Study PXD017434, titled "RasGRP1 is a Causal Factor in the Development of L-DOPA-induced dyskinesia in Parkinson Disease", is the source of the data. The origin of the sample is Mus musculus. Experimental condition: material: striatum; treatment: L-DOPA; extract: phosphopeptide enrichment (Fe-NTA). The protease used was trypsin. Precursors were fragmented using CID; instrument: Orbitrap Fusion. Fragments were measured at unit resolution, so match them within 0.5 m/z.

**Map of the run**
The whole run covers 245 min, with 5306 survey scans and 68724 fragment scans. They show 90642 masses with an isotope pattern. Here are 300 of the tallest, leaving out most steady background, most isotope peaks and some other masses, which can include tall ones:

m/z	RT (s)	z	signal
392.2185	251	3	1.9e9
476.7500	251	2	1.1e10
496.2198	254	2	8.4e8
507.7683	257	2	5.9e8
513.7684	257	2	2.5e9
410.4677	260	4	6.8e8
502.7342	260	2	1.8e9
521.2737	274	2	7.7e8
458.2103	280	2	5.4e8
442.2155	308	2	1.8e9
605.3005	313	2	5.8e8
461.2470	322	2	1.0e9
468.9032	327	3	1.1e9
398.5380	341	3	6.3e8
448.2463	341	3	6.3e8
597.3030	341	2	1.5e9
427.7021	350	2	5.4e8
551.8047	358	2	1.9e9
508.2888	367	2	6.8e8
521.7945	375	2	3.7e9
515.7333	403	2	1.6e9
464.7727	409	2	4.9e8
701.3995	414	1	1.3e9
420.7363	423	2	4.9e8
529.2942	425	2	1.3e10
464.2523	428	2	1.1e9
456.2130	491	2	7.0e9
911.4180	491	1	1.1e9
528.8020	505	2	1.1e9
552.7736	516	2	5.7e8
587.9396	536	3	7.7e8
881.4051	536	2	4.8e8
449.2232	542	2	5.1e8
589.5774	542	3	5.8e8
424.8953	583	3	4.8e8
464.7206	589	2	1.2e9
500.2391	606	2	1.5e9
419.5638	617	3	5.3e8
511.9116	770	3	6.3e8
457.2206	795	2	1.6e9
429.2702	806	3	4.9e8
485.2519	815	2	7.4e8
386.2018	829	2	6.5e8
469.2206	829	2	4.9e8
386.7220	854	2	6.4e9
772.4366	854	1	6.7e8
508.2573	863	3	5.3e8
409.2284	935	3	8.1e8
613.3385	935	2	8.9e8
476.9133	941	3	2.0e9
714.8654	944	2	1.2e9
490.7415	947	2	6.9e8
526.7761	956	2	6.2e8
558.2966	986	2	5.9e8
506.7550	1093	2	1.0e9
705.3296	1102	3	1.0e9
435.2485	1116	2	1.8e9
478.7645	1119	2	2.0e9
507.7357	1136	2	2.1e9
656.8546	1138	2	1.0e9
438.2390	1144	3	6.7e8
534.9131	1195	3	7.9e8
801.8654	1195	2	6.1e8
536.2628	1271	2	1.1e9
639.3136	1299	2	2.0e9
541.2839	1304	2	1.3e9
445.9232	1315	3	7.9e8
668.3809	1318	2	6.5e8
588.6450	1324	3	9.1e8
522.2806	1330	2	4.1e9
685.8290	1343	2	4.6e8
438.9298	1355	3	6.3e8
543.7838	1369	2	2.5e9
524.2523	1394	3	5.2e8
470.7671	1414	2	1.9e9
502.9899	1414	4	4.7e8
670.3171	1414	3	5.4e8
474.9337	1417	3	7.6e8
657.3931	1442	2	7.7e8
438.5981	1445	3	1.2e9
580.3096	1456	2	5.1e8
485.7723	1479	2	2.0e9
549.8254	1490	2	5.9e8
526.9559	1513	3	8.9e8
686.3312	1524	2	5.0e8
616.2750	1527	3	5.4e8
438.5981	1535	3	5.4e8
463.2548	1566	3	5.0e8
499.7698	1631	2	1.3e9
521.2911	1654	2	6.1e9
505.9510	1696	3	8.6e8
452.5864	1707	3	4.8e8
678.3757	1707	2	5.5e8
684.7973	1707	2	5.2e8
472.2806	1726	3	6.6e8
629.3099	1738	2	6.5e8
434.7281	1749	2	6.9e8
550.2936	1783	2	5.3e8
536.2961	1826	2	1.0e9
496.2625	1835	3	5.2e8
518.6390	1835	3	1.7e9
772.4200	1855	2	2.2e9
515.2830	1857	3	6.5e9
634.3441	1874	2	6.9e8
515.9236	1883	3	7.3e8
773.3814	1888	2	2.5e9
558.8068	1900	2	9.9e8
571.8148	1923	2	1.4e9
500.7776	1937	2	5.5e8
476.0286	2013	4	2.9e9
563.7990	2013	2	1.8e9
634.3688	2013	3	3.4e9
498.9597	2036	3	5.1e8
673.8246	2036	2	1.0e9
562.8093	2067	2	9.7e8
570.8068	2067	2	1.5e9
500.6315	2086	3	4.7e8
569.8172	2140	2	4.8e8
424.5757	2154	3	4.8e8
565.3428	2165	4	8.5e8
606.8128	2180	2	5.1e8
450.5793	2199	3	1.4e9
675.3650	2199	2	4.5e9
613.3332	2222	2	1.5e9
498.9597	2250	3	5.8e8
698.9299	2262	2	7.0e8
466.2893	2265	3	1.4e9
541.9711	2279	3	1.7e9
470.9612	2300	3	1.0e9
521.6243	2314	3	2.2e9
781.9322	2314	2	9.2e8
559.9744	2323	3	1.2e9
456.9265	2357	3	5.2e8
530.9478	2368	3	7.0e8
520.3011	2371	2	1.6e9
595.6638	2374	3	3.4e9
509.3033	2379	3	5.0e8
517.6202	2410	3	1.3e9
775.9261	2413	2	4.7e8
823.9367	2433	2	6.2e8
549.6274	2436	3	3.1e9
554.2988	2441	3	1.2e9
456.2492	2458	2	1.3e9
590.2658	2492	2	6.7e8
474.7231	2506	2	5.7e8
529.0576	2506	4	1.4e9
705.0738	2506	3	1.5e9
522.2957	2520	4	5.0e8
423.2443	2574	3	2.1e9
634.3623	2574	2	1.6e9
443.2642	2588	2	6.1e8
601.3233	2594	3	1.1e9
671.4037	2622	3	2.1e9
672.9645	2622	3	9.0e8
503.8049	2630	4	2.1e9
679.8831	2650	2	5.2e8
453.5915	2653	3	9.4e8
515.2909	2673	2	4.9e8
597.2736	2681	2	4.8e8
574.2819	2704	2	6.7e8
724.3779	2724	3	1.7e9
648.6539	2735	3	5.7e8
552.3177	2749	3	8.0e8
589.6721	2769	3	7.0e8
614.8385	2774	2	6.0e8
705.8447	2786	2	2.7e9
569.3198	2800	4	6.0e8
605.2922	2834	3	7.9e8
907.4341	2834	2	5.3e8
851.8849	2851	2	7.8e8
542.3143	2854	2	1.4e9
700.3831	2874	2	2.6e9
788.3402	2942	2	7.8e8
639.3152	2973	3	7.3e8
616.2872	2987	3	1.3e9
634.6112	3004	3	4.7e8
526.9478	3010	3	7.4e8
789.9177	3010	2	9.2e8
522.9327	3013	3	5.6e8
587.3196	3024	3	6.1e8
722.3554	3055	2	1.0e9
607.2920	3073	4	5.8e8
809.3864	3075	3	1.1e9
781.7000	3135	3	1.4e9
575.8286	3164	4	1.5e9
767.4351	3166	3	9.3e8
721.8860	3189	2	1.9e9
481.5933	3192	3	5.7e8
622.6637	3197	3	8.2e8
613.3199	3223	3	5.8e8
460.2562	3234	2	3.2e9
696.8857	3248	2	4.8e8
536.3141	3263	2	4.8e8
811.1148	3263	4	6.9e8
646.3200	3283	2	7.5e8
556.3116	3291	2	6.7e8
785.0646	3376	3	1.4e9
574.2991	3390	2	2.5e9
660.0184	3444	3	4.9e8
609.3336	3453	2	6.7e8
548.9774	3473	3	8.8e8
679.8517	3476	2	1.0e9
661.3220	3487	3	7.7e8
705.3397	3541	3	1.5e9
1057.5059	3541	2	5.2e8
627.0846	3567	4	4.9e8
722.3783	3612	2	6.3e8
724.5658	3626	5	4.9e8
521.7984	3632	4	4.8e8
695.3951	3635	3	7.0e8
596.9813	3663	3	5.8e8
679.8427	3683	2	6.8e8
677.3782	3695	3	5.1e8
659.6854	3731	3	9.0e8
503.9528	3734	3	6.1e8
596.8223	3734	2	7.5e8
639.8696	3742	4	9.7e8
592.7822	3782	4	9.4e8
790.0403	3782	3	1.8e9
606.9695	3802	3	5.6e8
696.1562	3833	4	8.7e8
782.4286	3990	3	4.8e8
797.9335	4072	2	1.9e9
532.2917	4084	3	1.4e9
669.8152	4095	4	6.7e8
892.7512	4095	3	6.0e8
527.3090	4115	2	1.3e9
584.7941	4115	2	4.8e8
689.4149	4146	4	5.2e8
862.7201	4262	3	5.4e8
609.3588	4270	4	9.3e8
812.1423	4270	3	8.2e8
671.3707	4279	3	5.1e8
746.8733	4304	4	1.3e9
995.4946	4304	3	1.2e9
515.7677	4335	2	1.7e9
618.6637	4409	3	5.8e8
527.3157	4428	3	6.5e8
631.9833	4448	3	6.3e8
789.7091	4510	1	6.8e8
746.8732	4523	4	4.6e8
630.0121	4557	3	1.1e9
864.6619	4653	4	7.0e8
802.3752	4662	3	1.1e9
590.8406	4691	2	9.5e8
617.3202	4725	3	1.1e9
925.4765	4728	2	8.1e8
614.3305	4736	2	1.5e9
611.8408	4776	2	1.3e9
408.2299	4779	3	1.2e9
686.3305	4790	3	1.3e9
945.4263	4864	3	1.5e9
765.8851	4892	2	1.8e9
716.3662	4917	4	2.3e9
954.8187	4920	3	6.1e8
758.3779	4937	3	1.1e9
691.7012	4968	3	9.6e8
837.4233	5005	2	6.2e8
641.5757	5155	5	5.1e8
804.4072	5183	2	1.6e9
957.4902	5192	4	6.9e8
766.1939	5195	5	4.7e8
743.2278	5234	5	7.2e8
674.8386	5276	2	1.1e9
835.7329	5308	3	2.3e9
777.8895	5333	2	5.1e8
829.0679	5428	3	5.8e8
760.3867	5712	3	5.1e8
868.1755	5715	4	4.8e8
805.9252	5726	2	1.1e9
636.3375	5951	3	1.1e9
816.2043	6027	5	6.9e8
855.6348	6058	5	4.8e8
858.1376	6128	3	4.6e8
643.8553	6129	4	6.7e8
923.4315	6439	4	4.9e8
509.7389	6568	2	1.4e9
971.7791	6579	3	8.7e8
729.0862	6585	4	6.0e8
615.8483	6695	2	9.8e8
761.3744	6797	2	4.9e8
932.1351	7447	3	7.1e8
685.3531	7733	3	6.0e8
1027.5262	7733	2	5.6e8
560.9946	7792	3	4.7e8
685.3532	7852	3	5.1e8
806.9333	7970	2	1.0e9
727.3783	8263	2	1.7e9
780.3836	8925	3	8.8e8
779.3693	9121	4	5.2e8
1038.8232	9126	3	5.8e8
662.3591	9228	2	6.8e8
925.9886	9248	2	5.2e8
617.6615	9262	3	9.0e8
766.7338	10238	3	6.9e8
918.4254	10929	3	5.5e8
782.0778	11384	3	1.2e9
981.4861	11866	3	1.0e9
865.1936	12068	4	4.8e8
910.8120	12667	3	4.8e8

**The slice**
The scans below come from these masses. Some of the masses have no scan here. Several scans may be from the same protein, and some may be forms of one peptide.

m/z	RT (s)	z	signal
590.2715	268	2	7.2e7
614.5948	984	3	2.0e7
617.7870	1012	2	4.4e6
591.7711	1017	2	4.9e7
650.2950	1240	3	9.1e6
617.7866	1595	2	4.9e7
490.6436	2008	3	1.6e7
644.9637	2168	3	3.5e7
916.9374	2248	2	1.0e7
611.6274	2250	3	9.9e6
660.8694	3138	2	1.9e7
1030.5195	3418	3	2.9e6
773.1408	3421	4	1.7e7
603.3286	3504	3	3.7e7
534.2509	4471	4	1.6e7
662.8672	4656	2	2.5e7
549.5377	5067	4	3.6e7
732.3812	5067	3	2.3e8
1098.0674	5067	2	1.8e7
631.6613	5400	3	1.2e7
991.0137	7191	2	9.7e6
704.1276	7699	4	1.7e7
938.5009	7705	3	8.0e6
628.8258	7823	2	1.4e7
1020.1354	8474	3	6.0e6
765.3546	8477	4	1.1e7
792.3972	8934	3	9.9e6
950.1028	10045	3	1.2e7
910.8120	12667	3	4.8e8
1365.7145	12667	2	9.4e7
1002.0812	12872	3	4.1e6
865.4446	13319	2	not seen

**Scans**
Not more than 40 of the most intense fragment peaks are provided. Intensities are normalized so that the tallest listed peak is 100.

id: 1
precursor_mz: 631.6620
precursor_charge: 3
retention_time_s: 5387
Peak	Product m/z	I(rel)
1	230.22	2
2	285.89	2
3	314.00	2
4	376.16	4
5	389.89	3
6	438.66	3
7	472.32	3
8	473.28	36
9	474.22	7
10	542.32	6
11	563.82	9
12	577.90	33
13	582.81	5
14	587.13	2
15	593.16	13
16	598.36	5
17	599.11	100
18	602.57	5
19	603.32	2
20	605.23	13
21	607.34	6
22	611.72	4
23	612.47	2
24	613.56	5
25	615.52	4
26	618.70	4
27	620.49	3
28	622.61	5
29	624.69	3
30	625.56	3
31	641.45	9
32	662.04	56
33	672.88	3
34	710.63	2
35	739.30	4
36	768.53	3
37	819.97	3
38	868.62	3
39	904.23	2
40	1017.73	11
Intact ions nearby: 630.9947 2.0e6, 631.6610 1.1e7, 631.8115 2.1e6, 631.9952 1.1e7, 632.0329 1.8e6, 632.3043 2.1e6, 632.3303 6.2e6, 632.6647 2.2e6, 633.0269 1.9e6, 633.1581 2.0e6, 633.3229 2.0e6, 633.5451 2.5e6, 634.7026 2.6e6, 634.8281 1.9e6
Potential peptides:
1. [TMT6plex]-QLGSEC[Carbamidomethyl]LHVS[Phospho]PK[TMT6plex] | 99%
Matched peaks:
y1 376.16
y5-H3PO4^2+ 389.89
y5^2+ 438.66
y2 473.28
y2 13C 474.22
y3-H3PO4 542.32
b8^2+ 577.90
b4-NH3 598.36
parent-H3PO4^3+ 599.11
b4 615.52
y4-H3PO4 641.45
b10-H3PO4^2+ 662.04
y4 739.30
y11^2+ 768.53
b7 1017.73

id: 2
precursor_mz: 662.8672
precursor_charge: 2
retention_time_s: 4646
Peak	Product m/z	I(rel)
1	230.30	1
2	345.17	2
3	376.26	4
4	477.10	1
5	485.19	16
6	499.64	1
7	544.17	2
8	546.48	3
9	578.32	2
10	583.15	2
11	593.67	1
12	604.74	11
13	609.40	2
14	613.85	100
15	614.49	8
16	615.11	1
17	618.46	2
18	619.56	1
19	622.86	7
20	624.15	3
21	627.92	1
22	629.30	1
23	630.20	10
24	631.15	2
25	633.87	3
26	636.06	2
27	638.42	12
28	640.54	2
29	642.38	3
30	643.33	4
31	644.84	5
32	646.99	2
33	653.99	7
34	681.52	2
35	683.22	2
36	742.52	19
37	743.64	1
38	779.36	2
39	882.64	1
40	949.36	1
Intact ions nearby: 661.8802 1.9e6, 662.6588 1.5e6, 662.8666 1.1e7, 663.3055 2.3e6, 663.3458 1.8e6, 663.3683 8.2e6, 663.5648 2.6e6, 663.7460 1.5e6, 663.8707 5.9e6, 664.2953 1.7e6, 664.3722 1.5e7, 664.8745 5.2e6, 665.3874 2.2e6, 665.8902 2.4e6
Potential peptides:
1. [TMT6plex]-DAS[Phospho]PVGLK[TMT6plex] | 99%
Matched peaks:
y1 376.26
b3-H3PO4 485.19
y3 546.48
parent-H3PO4^2+ 613.85
parent-H2O^2+ 653.99
b5-H3PO4 681.52
y5 742.52
y5 13C 743.64
y7-H3PO4 882.64

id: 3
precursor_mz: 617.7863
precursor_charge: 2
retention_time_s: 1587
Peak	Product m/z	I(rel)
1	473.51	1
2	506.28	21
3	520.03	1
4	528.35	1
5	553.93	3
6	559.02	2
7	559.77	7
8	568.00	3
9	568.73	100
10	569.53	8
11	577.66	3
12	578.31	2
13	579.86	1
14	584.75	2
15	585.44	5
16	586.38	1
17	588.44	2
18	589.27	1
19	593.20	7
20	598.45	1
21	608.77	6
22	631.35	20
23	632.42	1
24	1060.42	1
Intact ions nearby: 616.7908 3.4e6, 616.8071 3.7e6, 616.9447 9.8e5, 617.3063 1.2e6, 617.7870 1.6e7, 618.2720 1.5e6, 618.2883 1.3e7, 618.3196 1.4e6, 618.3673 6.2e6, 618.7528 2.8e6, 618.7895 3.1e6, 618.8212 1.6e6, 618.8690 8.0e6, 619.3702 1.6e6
Potential peptides:
1. [TMT6plex]-ASS[Phospho]SSPYAR | 25%
2. [TMT6plex]-ASSS[Phospho]SPYAR | 25%
3. [TMT6plex]-AS[Phospho]SSSPYAR | 25%
4. [TMT6plex]-ASSSS[Phospho]PYAR | 15%
Matched peaks (best match):
y4 506.28
parent-H3PO4^2+ 568.73
y5 593.20
parent-H2O^2+ 608.77
b5-H3PO4 631.35
b5-H3PO4 13C 632.42

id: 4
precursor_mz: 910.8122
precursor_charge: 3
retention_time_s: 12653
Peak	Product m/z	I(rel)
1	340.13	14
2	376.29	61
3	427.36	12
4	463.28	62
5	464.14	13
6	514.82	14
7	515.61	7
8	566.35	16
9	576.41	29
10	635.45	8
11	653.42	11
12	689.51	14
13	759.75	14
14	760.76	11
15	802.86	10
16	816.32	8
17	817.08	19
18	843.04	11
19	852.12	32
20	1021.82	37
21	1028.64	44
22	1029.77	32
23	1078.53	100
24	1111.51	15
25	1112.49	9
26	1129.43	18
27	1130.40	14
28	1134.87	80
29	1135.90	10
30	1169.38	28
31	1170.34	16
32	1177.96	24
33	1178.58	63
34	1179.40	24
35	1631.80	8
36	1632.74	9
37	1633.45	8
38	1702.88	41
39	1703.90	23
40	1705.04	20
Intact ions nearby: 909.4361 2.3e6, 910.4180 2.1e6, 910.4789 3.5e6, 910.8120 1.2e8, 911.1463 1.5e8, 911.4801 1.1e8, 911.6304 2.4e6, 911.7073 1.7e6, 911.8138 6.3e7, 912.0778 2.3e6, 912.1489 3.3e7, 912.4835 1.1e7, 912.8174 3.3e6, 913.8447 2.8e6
Potential peptides:
1. [TMT6plex]-TWTLC[Carbamidomethyl]GT[Phospho]PEYLAPEIILSK[TMT6plex] | 75%
2. [TMT6plex]-TWT[Phospho]LC[Carbamidomethyl]GTPEYLAPEIILSK[TMT6plex] | 15%
Matched peaks (best match):
y1 376.29
y2 463.28
y2 13C 464.14
y7^2+ 514.82
y3 576.41
y4 689.51
b10^2+ 759.75
b12-H3PO4^2+ 802.86
b11^2+ 816.32
y13-H3PO4^2+ or b12-H2O^2+ 843.04
b12^2+ 852.12
b15^2+ 1021.82
y7 1028.64
y7 13C 1029.77
b7-H2O 1111.51
b7-H2O 13C 1112.49
b7 1129.43
b7 13C 1130.40
b17^2+ 1134.87
b18-H2O^2+ 1169.38
b18^2+ 1178.58
b11 1631.80
b11 13C 1632.74
b12 1702.88
b12 13C 1703.90

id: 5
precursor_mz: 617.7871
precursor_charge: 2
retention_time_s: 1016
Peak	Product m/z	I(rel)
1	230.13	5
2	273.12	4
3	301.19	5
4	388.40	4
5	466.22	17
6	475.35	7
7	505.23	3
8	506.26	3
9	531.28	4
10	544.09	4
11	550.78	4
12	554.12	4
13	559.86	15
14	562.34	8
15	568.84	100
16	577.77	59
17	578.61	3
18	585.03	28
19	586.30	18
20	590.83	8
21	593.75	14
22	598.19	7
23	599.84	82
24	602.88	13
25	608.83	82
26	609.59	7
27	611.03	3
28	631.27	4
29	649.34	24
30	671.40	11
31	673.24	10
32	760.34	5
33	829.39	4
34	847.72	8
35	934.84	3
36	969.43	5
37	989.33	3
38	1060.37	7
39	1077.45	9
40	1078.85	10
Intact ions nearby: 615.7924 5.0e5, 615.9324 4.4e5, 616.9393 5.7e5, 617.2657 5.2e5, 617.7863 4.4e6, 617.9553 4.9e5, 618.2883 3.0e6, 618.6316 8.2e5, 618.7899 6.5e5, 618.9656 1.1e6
Potential peptides:
1. [TMT6plex]-ASSSSPY[Phospho]AR | 98%
Matched peaks:
a1 273.12
b1 301.19
b2 388.40
b3 475.35
b4 562.34
y4 586.30
parent-H2O^2+ 608.83
b5-H2O 631.27
b5 649.34
y5 673.24
y6 760.34
y7-H2O 829.39
b7 989.33
b8 1060.37

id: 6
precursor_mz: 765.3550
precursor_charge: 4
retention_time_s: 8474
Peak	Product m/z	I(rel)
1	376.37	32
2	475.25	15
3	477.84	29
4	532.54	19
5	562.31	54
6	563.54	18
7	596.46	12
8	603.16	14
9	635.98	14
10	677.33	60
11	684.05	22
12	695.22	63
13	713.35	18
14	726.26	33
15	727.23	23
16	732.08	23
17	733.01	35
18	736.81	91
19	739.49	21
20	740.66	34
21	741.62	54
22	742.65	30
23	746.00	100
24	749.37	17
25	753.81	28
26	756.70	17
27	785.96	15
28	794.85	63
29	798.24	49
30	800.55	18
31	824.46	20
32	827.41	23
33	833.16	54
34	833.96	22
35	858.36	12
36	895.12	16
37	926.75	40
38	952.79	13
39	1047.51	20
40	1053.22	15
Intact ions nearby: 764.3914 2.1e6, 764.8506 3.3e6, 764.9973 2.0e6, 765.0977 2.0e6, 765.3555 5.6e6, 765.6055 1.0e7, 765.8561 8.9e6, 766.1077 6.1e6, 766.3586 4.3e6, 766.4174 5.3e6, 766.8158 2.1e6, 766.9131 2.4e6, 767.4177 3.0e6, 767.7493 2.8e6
Potential peptides:
1. [TMT6plex]-DLQRPDSEHAFS[Phospho]PDSENFDWK[TMT6plex] | 85%
2. [TMT6plex]-DLQRPDS[Phospho]EHAFSPDSENFDWK[TMT6plex] | 10%
Matched peaks (best match):
y1 376.37
b6^2+ 477.84
y2 562.31
y3 677.33
y9^2+ 684.05
b17^3+ 746.00
b18^3+ 794.85
b12-H3PO4^2+ 798.24
y4 824.46
b19^3+ 833.16
b14^2+ 952.79
y15^2+ 1053.22

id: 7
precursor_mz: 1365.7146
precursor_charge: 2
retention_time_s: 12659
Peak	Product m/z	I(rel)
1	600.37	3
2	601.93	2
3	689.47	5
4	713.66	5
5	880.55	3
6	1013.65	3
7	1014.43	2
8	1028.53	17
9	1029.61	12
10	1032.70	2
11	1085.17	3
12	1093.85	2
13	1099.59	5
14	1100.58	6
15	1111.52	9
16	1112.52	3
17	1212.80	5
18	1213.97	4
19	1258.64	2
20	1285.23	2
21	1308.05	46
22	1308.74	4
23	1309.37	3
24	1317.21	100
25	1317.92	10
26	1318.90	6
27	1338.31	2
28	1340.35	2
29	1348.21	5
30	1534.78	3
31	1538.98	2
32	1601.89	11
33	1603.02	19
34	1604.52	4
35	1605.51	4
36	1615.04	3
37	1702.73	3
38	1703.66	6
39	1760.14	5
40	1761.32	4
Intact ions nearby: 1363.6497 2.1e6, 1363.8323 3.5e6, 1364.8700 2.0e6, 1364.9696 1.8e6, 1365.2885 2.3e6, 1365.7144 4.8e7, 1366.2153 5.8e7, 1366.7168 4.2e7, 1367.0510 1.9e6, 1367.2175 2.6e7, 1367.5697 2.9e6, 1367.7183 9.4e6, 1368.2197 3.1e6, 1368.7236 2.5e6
Potential peptides:
1. [TMT6plex]-TWT[Phospho]LC[Carbamidomethyl]GTPEYLAPEIILSK[TMT6plex] | 50%
2. [TMT6plex]-T[Phospho]WTLC[Carbamidomethyl]GTPEYLAPEIILSK[TMT6plex] | 30%
3. [TMT6plex]-TWTLC[Carbamidomethyl]GT[Phospho]PEYLAPEIILSK[TMT6plex] | 15%
Matched peaks (best match):
b3-H3PO4 600.37
y4 689.47
y14^2+ 880.55
y7 or b6 1028.53
y8 1099.59
b7-H2O 1111.52
b7-H2O 13C 1112.52
y9 1212.80
y9 13C 1213.97
parent-H3PO4^2+ 1317.21
y12 1601.89
b12 1702.73
y14 1760.14
y14 13C 1761.32

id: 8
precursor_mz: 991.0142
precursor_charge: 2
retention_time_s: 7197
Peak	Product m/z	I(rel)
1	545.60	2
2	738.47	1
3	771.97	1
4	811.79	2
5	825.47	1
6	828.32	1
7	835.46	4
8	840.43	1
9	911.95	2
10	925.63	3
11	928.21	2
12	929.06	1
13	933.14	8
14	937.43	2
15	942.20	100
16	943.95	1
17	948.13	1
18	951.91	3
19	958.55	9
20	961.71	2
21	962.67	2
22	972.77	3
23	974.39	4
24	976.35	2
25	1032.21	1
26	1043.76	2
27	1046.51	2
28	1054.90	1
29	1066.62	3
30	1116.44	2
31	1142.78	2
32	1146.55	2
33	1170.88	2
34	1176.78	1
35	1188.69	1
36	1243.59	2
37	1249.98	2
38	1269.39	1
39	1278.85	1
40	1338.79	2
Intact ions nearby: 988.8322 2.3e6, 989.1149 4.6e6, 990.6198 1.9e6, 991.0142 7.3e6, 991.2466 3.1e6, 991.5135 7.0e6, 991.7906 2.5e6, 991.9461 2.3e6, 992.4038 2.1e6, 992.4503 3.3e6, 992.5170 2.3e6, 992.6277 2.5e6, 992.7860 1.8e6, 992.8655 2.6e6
Potential peptides:
1. [TMT6plex]-S[Phospho]LDIAEAHPQFSK[TMT6plex] | 90%
Matched peaks:
y5 835.46
b6-H3PO4 840.43
parent-H3PO4^2+ 942.20
y6 972.77
y7 1043.76

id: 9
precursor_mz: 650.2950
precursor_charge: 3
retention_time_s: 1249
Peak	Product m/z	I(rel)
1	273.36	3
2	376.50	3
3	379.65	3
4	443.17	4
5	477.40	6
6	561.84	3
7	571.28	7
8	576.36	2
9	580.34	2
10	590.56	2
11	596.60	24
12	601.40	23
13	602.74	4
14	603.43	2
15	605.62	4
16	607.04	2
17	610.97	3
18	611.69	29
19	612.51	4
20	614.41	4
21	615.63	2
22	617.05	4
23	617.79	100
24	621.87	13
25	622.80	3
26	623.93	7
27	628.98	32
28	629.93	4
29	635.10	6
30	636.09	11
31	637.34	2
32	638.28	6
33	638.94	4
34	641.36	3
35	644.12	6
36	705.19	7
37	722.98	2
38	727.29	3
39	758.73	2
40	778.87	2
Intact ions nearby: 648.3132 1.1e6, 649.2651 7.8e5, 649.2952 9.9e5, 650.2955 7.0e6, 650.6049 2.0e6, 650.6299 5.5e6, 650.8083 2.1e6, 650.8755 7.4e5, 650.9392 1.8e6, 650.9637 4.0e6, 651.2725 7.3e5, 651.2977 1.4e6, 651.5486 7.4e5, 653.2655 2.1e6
Potential peptides:
1. [TMT6plex]-S[Phospho]GSGEM[Oxidation]TSEGSHTK[TMT6plex] | 45%
2. [TMT6plex]-SGS[Phospho]GEM[Oxidation]TSEGSHTK[TMT6plex] | 40%
Matched peaks (best match):
b3-H3PO4 443.17
y2 477.40
b9^2+ 596.60
y9^2+ 611.69
y3 614.41
parent-H3PO4^3+ 617.79
b5 727.29

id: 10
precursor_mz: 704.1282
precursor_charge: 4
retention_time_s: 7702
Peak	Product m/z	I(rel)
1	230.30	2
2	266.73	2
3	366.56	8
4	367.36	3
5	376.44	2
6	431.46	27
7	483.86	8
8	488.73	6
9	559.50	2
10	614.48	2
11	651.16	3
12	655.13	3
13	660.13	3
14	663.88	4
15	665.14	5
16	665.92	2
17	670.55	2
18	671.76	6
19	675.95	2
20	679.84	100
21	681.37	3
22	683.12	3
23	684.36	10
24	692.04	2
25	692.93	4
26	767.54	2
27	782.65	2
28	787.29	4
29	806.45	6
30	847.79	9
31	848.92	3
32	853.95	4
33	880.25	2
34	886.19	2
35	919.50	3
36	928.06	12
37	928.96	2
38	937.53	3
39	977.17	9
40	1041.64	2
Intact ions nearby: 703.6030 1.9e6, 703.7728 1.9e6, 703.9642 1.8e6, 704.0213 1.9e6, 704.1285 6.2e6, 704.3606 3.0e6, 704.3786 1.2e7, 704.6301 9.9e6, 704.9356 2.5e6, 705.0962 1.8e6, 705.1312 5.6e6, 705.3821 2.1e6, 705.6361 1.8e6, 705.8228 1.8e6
Potential peptides:
1. [TMT6plex]-S[Phospho]IQEIQELDK[TMT6plex]DDESLRK[TMT6plex] | 99%
Matched peaks:
y2^2+ 266.73
y4^2+ 366.56
y1 376.44
y5^2+ 431.46
parent-H3PO4^4+ 679.84
b4 767.54
b11^2+ 919.50
b12-H3PO4^2+ 928.06
b12^2+ 977.17
b13^2+ 1041.64

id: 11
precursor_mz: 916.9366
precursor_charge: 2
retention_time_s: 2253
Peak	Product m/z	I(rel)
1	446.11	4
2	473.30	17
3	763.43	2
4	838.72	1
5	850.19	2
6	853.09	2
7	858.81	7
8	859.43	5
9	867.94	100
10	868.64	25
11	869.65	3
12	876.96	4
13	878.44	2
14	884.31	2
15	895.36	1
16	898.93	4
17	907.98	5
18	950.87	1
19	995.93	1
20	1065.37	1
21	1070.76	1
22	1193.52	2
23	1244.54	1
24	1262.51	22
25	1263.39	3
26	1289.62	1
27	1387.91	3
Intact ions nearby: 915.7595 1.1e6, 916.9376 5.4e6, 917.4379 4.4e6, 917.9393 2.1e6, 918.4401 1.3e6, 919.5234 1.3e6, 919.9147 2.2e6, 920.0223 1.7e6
Potential peptides:
1. [TMT6plex]-TDSTESSGAQS[Phospho]PK[TMT6plex] | 99%
Matched peaks:
b2 446.11
y2 473.30
b5 763.43
parent-H3PO4^2+ 867.94
y6-H2O 878.44
parent-H2O^2+ 907.98
b9 1065.37
b10 1193.52
b11-H3PO4 1262.51
b11-H3PO4 13C 1263.39
y11-H3PO4 1289.62

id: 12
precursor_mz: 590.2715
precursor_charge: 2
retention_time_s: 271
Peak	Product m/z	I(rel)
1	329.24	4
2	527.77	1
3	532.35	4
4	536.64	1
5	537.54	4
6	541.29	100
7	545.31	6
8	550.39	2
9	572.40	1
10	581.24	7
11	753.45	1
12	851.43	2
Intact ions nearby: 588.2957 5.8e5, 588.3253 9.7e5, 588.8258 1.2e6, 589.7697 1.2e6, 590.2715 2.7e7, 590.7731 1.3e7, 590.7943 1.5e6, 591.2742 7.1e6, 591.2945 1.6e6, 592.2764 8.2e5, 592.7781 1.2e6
Potential peptides:
1. [TMT6plex]-S[Phospho]HTSEGPR | 50%
2. [TMT6plex]-SHT[Phospho]SEGPR | 35%
Matched peaks (best match):
y3 329.24
b3-H3PO4 537.54
parent-H3PO4^2+ 541.29
y5 545.31
parent-H2O^2+ 581.24
b5-H3PO4 753.45
b5 851.43

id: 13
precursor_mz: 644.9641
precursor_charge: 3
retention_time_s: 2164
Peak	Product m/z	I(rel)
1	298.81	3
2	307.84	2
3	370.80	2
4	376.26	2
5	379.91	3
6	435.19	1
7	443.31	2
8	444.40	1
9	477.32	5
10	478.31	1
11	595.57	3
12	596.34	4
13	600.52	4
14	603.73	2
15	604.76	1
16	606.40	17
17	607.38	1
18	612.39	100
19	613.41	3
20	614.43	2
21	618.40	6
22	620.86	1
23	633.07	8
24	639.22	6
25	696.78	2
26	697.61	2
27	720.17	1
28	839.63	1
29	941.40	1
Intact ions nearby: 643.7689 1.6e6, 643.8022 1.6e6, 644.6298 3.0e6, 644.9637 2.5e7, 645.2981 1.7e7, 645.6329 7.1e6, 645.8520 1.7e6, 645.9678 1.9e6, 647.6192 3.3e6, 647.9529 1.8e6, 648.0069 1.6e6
Potential peptides:
1. [TMT6plex]-S[Phospho]GSGEMTSEGSHTK[TMT6plex] | 50%
2. [TMT6plex]-SGS[Phospho]GEMTSEGSHTK[TMT6plex] | 45%
Matched peaks (best match):
y1 376.26
y5^2+ 379.91
y2 477.32
y2 13C 478.31
y3-H2O 596.34
parent-H3PO4^3+ 612.39
parent-H2O^3+ 639.22

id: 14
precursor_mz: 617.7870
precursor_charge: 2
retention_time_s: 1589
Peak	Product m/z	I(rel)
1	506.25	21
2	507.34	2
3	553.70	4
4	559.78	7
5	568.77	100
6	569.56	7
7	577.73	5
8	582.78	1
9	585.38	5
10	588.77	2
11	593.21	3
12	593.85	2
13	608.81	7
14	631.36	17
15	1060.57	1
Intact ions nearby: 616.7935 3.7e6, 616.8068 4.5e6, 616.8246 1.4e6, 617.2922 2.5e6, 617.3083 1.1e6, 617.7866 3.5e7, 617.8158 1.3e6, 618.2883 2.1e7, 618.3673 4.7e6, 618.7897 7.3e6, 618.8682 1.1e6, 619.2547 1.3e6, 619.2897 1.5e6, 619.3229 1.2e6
Potential peptides:
1. [TMT6plex]-ASSS[Phospho]SPYAR | 25%
2. [TMT6plex]-AS[Phospho]SSSPYAR | 25%
3. [TMT6plex]-ASS[Phospho]SSPYAR | 20%
4. [TMT6plex]-ASSSS[Phospho]PYAR | 15%
Matched peaks (best match):
y4 506.25
y4 13C 507.34
parent-H3PO4^2+ 568.77
y5 593.21
parent-H2O^2+ 608.81
b5-H3PO4 631.36
b8 1060.57

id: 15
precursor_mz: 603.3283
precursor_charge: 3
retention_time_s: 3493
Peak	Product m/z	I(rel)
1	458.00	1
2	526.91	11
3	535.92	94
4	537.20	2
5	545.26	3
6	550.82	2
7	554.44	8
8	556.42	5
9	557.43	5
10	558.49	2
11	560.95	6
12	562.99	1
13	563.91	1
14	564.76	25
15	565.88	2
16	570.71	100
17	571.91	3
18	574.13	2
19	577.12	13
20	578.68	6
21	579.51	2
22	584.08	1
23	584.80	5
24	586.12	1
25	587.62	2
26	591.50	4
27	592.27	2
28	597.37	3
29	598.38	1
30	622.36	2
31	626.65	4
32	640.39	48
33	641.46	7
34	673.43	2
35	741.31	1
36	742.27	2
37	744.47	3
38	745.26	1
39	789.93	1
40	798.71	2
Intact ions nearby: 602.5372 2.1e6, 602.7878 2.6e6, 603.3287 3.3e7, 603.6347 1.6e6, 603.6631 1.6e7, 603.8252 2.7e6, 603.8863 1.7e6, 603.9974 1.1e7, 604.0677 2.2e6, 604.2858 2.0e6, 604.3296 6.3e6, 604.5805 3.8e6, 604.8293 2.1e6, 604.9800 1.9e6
Potential peptides:
1. [TMT6plex]-VLDK[TMT6plex]SS[Phospho]PPPSSR | 80%
2. [TMT6plex]-VLDK[TMT6plex]S[Phospho]SPPPSSR | 10%
Matched peaks (best match):
b6-H3PO4^2+ 535.92
b3 557.43
b3 13C 558.49
parent-H3PO4^3+ 570.71
y9-H3PO4^2+ 577.12
y6 640.39
y6 13C 641.46

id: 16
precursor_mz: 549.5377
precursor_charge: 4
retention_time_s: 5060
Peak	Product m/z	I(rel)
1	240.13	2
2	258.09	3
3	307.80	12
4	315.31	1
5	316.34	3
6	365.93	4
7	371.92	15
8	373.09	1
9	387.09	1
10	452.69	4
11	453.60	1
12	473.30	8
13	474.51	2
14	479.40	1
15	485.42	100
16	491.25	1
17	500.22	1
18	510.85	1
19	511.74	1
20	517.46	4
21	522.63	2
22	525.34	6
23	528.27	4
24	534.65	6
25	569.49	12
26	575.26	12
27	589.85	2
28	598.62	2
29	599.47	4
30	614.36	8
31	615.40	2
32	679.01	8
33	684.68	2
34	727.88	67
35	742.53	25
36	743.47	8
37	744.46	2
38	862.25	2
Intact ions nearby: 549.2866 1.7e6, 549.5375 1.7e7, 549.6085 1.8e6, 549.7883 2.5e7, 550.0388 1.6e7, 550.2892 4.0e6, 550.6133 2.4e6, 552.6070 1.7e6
Potential peptides:
1. [TMT6plex]-AALEQPC[Carbamidomethyl]EGS[Phospho]LTRPK[TMT6plex] | 75%
2. [TMT6plex]-AALEQPC[Carbamidomethyl]EGSLT[Phospho]RPK[TMT6plex] | 20%
Matched peaks (best match):
b4^2+ 307.80
y4^2+ 365.93
b5^2+ 371.92
y2 473.30
y7^2+ 534.65
y8-H2O^2+ 589.85
b4 614.36
b4 13C 615.40
b11-H3PO4^2+ 684.68
b5 or y11-H3PO4^2+ 742.53

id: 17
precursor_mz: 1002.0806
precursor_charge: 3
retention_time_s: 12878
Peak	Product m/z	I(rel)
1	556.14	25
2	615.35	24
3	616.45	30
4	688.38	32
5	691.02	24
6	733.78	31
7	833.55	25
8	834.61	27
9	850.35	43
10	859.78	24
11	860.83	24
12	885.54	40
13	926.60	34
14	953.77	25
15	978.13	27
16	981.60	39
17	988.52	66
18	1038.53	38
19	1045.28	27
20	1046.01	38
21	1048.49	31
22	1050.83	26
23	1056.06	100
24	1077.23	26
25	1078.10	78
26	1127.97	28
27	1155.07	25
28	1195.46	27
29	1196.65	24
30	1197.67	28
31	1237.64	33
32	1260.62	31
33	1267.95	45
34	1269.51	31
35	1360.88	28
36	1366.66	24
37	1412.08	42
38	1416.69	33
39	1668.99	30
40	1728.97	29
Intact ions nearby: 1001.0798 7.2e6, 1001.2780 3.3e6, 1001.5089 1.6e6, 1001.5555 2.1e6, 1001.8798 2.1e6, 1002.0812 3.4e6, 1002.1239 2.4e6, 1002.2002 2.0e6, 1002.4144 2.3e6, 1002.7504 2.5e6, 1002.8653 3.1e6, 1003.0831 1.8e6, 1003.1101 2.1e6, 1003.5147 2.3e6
Potential peptides:
1. [Acetyl]-AAAAAAAAAAAAGDSDS[Phospho]WDADTFSMEDPVR | 50%
2. [Acetyl]-AAAAAAAAAAAAGDS[Phospho]DSWDADTFSMEDPVR | 20%
3. [Acetyl]-AAAAAAAAAAAAGDSDSWDADT[Phospho]FSMEDPVR | 10%
Matched peaks (best match):
y5 615.35
y7 833.55
b21-H2O^2+ or b21-NH3^2+ 953.77
y17-H3PO4^2+ 978.13
b25^2+ 1195.46
y22^2+ 1197.67
b16 1269.51

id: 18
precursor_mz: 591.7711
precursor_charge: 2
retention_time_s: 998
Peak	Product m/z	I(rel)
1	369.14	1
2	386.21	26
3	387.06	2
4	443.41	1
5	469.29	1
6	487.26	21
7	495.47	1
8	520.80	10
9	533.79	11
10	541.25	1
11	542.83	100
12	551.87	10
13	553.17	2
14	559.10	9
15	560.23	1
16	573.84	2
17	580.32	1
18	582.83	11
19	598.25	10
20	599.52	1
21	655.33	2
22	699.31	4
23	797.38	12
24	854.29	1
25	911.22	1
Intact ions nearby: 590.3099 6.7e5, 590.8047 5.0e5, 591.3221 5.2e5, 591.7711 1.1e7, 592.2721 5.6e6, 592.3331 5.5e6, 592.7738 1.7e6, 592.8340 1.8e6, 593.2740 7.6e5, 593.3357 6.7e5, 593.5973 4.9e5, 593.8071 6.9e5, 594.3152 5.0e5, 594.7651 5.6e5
Potential peptides:
1. [TMT6plex]-STS[Phospho]PDGGPR | 85%
2. [TMT6plex]-S[Phospho]TSPDGGPR | 10%
3. [TMT6plex]-ST[Phospho]SPDGGPR | 5%
Matched peaks (best match):
y4 386.21
y4 13C 387.06
b3-H3PO4 487.26
parent-H3PO4^2+ 542.83
parent-H2O^2+ 582.83
y6 598.25
b5-H3PO4 699.31
b5 797.38
b6 854.29

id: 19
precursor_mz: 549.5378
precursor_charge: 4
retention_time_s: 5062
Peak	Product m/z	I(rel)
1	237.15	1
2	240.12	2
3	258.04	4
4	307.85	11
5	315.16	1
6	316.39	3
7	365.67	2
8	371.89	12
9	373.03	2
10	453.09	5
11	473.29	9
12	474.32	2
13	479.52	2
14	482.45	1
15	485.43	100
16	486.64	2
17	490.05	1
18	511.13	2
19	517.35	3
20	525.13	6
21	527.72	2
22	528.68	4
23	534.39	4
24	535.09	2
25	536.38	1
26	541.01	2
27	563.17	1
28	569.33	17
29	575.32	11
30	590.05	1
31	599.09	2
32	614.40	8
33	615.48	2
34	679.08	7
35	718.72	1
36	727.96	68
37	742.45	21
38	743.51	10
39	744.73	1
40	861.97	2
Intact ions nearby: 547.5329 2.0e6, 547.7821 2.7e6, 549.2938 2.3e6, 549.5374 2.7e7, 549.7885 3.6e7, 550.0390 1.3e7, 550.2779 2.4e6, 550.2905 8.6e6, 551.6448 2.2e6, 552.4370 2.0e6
Potential peptides:
1. [TMT6plex]-AALEQPC[Carbamidomethyl]EGS[Phospho]LTRPK[TMT6plex] | 85%
2. [TMT6plex]-AALEQPC[Carbamidomethyl]EGSLT[Phospho]RPK[TMT6plex] | 15%
Matched peaks (best match):
b4^2+ 307.85
y4^2+ 365.67
b5^2+ 371.89
y2 473.29
y2 13C 474.32
b3 or y10^3+ 485.43
y7^2+ 534.39
y8^2+ 599.09
b4 614.40
b4 13C 615.48
b5 742.45
b5 13C 743.51

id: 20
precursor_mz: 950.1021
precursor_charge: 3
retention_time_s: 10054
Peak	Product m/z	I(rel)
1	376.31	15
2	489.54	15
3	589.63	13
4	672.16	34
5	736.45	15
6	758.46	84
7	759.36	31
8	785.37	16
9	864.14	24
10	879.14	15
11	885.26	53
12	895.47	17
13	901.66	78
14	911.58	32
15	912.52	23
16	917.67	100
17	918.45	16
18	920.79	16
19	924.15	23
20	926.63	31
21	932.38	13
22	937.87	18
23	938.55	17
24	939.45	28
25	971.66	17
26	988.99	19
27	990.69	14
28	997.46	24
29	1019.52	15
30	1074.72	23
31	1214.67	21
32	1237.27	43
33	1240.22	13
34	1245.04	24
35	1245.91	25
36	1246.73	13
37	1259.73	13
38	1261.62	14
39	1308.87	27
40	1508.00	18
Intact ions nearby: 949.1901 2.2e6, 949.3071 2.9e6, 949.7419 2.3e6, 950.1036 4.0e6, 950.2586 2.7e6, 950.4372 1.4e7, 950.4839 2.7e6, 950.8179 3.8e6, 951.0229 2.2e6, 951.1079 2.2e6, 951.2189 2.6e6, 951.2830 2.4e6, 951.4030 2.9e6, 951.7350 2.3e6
Potential peptides:
1. [TMT6plex]-SDDGLS[Phospho]AASS[Phospho]PEPGTSELPGDLK[TMT6plex] | 30%
2. [TMT6plex]-SDDGLSAAS[Phospho]S[Phospho]PEPGTSELPGDLK[TMT6plex] | 25%
3. [TMT6plex]-S[Phospho]DDGLSAASS[Phospho]PEPGTSELPGDLK[TMT6plex] | 10%
4. [TMT6plex]-SDDGLS[Phospho]AAS[Phospho]SPEPGTSELPGDLK[TMT6plex] | 5%
Matched peaks (best match):
y1 376.31
y2 489.54
y11^2+ 672.16
y12^2+ 736.45
y5 758.46
y5 13C 759.36
y13^2+ 785.37
y15^2+ 911.58
parent-H3PO4^3+ 917.67
y16-H2O^2+ 938.55
b22^2+ 1237.27
y10 1245.91
y10 13C 1246.73

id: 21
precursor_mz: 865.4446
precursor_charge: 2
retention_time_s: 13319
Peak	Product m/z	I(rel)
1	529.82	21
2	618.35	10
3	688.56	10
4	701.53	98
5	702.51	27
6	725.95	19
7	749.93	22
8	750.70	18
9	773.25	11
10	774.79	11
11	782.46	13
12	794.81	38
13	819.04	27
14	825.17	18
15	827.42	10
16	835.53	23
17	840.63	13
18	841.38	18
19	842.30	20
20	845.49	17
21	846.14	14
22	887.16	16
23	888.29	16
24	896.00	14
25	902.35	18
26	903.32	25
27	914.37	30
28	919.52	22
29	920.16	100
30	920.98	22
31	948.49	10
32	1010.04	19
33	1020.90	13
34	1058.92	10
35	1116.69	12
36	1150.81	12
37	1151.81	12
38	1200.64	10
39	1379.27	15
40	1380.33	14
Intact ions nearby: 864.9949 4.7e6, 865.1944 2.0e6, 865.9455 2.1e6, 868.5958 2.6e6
Potential peptides: not identified

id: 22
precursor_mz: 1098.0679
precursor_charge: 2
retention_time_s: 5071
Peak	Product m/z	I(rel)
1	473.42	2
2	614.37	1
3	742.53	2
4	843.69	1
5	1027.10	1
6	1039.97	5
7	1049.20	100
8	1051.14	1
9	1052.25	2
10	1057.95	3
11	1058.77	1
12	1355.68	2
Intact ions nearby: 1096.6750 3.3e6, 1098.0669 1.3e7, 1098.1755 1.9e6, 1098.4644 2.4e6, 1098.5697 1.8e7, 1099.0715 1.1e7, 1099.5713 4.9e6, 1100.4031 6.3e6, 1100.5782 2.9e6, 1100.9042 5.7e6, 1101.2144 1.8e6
Potential peptides:
1. [TMT6plex]-AALEQPC[Carbamidomethyl]EGS[Phospho]LTRPK[TMT6plex] | 80%
2. [TMT6plex]-AALEQPC[Carbamidomethyl]EGSLT[Phospho]RPK[TMT6plex] | 5%
Matched peaks (best match):
y2 473.42
y5 843.69
parent-H3PO4^2+ 1049.20
y10-H3PO4 1355.68

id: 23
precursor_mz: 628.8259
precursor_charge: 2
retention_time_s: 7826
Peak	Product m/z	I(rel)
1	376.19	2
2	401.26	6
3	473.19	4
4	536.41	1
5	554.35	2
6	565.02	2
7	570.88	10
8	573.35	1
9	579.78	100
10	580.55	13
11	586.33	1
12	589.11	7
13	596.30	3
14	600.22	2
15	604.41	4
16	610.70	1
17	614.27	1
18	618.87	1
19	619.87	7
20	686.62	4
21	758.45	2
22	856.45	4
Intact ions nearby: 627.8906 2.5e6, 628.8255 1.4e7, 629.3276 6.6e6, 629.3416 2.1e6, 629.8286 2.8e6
Potential peptides:
1. [TMT6plex]-SSS[Phospho]LGDLLR | 30%
2. [TMT6plex]-SS[Phospho]SLGDLLR | 30%
3. [TMT6plex]-S[Phospho]SSLGDLLR | 30%
Matched peaks (best match):
y3 401.26
b3-H3PO4 473.19
b3 570.88
parent-H3PO4^2+ 579.78
b4-H3PO4 586.33
parent-H2O^2+ 619.87
y6 686.62
b6-H3PO4 758.45
b6 856.45

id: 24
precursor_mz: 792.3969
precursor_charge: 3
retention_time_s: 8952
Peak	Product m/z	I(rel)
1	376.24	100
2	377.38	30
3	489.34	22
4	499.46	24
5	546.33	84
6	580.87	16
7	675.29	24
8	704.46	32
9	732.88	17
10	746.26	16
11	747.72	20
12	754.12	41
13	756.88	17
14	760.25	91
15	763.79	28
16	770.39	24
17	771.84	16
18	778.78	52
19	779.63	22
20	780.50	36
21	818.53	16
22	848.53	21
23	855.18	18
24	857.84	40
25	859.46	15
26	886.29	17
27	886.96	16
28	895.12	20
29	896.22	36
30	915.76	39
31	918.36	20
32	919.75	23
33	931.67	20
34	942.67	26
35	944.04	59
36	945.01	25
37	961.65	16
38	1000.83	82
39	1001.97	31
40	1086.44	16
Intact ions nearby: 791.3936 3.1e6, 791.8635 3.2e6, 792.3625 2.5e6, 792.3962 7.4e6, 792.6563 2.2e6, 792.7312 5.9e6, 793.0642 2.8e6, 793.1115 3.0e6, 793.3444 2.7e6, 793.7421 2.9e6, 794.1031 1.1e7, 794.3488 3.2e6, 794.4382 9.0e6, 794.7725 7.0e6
Potential peptides:
1. [TMT6plex]-ISS[Phospho]PPGPPGDLEDEEGLK[TMT6plex] | 80%
2. [TMT6plex]-IS[Phospho]SPPGPPGDLEDEEGLK[TMT6plex] | 20%
Matched peaks (best match):
y1 376.24
y1 13C 377.38
y2 489.34
y3 546.33
y4 675.29
b6 848.53
b16-H3PO4^2+ 895.12
b15^2+ 915.76
b16^2+ 944.04
b17^2+ 1000.83

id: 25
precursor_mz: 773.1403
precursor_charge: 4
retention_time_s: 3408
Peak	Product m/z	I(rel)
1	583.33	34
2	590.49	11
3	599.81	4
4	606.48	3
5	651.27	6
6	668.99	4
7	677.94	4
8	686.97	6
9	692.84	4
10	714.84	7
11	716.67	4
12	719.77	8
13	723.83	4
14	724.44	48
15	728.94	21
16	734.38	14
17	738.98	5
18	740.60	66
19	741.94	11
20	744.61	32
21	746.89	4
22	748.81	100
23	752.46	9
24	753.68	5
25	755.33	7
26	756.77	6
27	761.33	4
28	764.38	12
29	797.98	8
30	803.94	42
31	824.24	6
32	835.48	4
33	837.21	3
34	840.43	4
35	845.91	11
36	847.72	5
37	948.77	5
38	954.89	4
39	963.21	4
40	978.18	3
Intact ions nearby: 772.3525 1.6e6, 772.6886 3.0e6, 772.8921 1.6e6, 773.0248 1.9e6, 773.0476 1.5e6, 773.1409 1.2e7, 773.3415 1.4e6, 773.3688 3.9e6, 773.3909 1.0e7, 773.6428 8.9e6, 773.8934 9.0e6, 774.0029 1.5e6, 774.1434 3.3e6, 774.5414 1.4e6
Potential peptides:
1. [TMT6plex]-NLGS[Phospho]PPK[TMT6plex]S[Phospho]PTHASPQHTQTEK[TMT6plex] | 90%
Matched peaks:
b4-H3PO4 583.33
y3 606.48
y4 734.38
parent-H3PO4^4+ 748.81
b16^3+ 752.46
y17^3+ 803.94
y5 835.48
y13^2+ 845.91

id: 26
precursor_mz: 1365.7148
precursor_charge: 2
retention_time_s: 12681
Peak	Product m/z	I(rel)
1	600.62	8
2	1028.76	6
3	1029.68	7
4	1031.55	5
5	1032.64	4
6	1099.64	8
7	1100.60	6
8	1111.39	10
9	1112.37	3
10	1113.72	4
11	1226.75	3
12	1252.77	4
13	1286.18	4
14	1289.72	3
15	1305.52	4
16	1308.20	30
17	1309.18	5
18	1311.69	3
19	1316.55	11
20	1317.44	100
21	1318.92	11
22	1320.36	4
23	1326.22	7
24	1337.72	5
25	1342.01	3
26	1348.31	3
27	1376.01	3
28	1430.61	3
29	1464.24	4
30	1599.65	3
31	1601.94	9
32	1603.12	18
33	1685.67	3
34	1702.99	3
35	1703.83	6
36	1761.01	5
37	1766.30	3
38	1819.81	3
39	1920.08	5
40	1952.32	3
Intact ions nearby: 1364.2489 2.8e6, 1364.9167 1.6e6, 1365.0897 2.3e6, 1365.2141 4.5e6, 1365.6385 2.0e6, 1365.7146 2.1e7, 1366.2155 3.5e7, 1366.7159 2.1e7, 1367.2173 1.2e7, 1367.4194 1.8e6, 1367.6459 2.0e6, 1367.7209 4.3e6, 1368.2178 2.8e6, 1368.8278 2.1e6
Potential peptides:
1. [TMT6plex]-TWT[Phospho]LC[Carbamidomethyl]GTPEYLAPEIILSK[TMT6plex] | 45%
2. [TMT6plex]-T[Phospho]WTLC[Carbamidomethyl]GTPEYLAPEIILSK[TMT6plex] | 25%
3. [TMT6plex]-TWTLC[Carbamidomethyl]GT[Phospho]PEYLAPEIILSK[TMT6plex] | 15%
Matched peaks (best match):
y7 1028.76
b7-H3PO4 1031.55
b7-H3PO4 13C 1032.64
y8 1099.64
y8 13C 1100.60
b7-H2O 1111.39
b7-H2O 13C 1112.37
b8 1226.75
parent-H3PO4^2+ 1316.55
b9-H2O 1337.72
y10 1376.01
y12 1601.94
y15 1920.08

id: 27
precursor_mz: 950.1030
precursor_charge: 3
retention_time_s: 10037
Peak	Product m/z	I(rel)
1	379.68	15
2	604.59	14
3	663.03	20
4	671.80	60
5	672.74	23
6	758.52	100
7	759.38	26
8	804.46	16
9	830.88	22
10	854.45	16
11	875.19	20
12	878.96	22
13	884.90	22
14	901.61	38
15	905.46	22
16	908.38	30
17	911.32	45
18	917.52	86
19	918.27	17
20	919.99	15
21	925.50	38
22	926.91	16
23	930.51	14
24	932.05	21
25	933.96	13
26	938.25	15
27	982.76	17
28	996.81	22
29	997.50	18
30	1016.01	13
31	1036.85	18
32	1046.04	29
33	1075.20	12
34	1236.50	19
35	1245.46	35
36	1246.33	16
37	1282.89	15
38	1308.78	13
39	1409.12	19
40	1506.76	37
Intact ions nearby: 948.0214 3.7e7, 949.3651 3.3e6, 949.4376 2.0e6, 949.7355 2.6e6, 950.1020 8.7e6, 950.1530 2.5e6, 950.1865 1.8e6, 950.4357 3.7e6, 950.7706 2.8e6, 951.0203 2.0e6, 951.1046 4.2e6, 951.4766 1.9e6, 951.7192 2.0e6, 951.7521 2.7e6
Potential peptides:
1. [TMT6plex]-SDDGLSAAS[Phospho]S[Phospho]PEPGTSELPGDLK[TMT6plex] | 70%
2. [TMT6plex]-SDDGLS[Phospho]AASS[Phospho]PEPGTSELPGDLK[TMT6plex] | 5%
Matched peaks (best match):
y5^2+ 379.68
y11-H2O^2+ 663.03
y11^2+ 671.80
y5 758.52
y5 13C 759.38
b6 804.46
b14^2+ 830.88
y6-NH3 854.45
b7 875.19
parent-H3PO4^3+ 917.52
b18-H3PO4^2+ 996.81
b18-H2O^2+ 1036.85
b18^2+ 1046.04
y10 1245.46
y10 13C 1246.33

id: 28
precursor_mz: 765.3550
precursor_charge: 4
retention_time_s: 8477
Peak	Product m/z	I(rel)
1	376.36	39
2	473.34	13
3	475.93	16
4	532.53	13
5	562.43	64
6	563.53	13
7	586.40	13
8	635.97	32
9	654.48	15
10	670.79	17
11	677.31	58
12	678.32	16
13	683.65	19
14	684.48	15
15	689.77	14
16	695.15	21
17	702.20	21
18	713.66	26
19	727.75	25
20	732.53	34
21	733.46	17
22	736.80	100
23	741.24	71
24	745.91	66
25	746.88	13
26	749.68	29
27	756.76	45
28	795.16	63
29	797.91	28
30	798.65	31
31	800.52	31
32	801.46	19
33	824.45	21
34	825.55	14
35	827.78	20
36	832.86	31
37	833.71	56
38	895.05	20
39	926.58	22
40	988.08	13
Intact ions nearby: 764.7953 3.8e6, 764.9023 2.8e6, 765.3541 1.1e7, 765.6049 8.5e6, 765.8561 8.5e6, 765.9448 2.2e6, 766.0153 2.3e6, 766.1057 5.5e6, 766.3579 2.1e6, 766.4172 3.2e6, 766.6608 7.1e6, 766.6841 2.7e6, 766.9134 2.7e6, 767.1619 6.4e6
Same precursor as scan 6 and at about the same time. Recurring here: that scan's b17^3+, y1, y2, y3 and y4.
Potential peptides:
1. [TMT6plex]-DLQRPDSEHAFS[Phospho]PDSENFDWK[TMT6plex] | 90%
2. [TMT6plex]-DLQRPDSEHAFSPDS[Phospho]ENFDWK[TMT6plex] | 5%
Matched peaks (best match):
y1 376.36
y2 562.43
y2 13C 563.53
b3 586.40
b9^2+ 654.48
y3 677.31
y3 13C 678.32
b10^2+ 689.77
parent-H3PO4^4+ 741.24
b17^3+ 745.91
b12-H3PO4^2+ 797.91
y4 824.45
y4 13C 825.55
a6 926.58

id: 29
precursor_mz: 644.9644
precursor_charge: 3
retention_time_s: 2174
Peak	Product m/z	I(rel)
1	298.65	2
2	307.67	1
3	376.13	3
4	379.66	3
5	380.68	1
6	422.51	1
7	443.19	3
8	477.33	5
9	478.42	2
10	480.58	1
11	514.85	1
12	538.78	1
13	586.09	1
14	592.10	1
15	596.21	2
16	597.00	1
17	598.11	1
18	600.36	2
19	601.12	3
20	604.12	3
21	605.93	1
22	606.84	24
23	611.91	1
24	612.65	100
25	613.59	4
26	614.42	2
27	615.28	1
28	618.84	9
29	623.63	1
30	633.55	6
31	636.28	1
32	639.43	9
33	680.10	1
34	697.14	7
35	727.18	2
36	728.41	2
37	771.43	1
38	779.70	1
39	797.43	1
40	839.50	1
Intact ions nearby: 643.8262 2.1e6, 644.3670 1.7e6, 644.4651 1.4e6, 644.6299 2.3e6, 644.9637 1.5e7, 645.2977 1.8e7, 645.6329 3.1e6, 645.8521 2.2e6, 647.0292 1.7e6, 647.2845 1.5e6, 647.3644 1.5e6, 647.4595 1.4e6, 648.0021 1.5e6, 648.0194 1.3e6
Potential peptides:
1. [TMT6plex]-S[Phospho]GSGEMTSEGSHTK[TMT6plex] | 50%
2. [TMT6plex]-SGS[Phospho]GEMTSEGSHTK[TMT6plex] | 45%
Matched peaks (best match):
y1 376.13
y5^2+ 379.66
b3-H3PO4 443.19
y2 477.33
y2 13C 478.42
y3-H2O 596.21
y9^2+ 604.12
parent-H3PO4^3+ 612.65
y11^2+ 697.14

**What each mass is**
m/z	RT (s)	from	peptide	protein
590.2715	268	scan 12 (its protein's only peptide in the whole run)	[TMT6plex]-S[Phospho]HTSEGPR (site uncertain)	Ndrg1 (rests on one peptide)
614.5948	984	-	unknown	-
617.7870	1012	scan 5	[TMT6plex]-ASSSSPY[Phospho]AR	Cacng4
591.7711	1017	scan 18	[TMT6plex]-STS[Phospho]PDGGPR (site uncertain)	Gigyf1
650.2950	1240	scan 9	[TMT6plex]-S[Phospho]GSGEM[Oxidation]TSEGSHTK[TMT6plex] (site uncertain)	Bltp3b
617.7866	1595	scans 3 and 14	[TMT6plex]-ASSS[Phospho]SPYAR (site uncertain)	Cacng4
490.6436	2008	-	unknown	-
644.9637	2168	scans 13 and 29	[TMT6plex]-S[Phospho]GSGEMTSEGSHTK[TMT6plex] (site uncertain)	Bltp3b
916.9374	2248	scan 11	[TMT6plex]-TDSTESSGAQS[Phospho]PK[TMT6plex]	Apc
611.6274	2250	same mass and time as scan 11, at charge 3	[TMT6plex]-TDSTESSGAQS[Phospho]PK[TMT6plex]	Apc
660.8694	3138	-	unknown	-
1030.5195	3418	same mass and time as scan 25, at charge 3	[TMT6plex]-NLGS[Phospho]PPK[TMT6plex]S[Phospho]PTHASPQHTQTEK[TMT6plex]	Bltp3b
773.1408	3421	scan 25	[TMT6plex]-NLGS[Phospho]PPK[TMT6plex]S[Phospho]PTHASPQHTQTEK[TMT6plex]	Bltp3b
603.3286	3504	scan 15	[TMT6plex]-VLDK[TMT6plex]SS[Phospho]PPPSSR (site uncertain)	Bcl11b
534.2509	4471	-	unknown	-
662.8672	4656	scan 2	[TMT6plex]-DAS[Phospho]PVGLK[TMT6plex]	Cacng4
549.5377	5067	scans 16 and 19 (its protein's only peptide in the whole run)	[TMT6plex]-AALEQPC[Carbamidomethyl]EGS[Phospho]LTRPK[TMT6plex] (site uncertain)	Cplx2 (rests on one peptide)
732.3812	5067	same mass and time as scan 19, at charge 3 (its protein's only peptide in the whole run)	[TMT6plex]-AALEQPC[Carbamidomethyl]EGS[Phospho]LTRPK[TMT6plex] (site uncertain)	Cplx2 (rests on one peptide)
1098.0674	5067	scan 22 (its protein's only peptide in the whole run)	[TMT6plex]-AALEQPC[Carbamidomethyl]EGS[Phospho]LTRPK[TMT6plex] (site uncertain)	Cplx2 (rests on one peptide)
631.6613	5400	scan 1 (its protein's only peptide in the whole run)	[TMT6plex]-QLGSEC[Carbamidomethyl]LHVS[Phospho]PK[TMT6plex]	Acot1 (rests on one peptide)
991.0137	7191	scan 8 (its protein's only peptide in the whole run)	[TMT6plex]-S[Phospho]LDIAEAHPQFSK[TMT6plex]	Brsk2 (rests on one peptide)
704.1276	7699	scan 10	[TMT6plex]-S[Phospho]IQEIQELDK[TMT6plex]DDESLRK[TMT6plex]	Arhgdia
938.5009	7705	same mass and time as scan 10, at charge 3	[TMT6plex]-S[Phospho]IQEIQELDK[TMT6plex]DDESLRK[TMT6plex]	Arhgdia
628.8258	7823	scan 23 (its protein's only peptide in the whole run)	[TMT6plex]-SSS[Phospho]LGDLLR (site uncertain)	Plekho2 (rests on one peptide)
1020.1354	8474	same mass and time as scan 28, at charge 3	[TMT6plex]-DLQRPDSEHAFS[Phospho]PDSENFDWK[TMT6plex] (site uncertain)	Apc
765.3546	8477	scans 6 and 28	[TMT6plex]-DLQRPDSEHAFS[Phospho]PDSENFDWK[TMT6plex] (site uncertain)	Apc
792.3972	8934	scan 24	[TMT6plex]-ISS[Phospho]PPGPPGDLEDEEGLK[TMT6plex] (site uncertain)	Gigyf1
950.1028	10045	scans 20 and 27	[TMT6plex]-SDDGLSAAS[Phospho]S[Phospho]PEPGTSELPGDLK[TMT6plex] (uncertain)	Bcl11b, if the peptide is right
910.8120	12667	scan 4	[TMT6plex]-TWTLC[Carbamidomethyl]GT[Phospho]PEYLAPEIILSK[TMT6plex] (site uncertain)	Prkaca (or a close relative)
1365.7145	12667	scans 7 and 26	[TMT6plex]-TWT[Phospho]LC[Carbamidomethyl]GTPEYLAPEIILSK[TMT6plex] (site uncertain)	Prkaca (or a close relative)
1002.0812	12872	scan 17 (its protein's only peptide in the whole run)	[Acetyl]-AAAAAAAAAAAAGDSDS[Phospho]WDADTFSMEDPVR (uncertain)	Eif3j2, if the peptide is right (rests on one peptide)
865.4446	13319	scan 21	unknown	-

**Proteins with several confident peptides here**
- Scans 2, 3, 5 and 14: 2 peptides of Voltage-dependent calcium channel gamma-4 subunit (Cacng4, Q9JJV4). These scans cover residues 224-232 and 257-264 of its 327 residues.
- Scans 6, 11 and 28: 2 peptides of Adenomatous polyposis coli protein (Apc, B2RUG9). These scans cover residues 2081-2101 and 2819-2831 of its 2842 residues.
- Scans 9, 13, 25 and 29: 2 peptides of Bridge-like lipid transfer protein family member 3B (Bltp3b, A2RSJ4). These scans cover residues 411-431 and 986-999 of its 1457 residues.
- Scans 18 and 24: 2 peptides of GRB10-interacting GYF protein 1 (Gigyf1, Q99MR1). These scans cover residues 226-234 and 411-428 of its 1044 residues.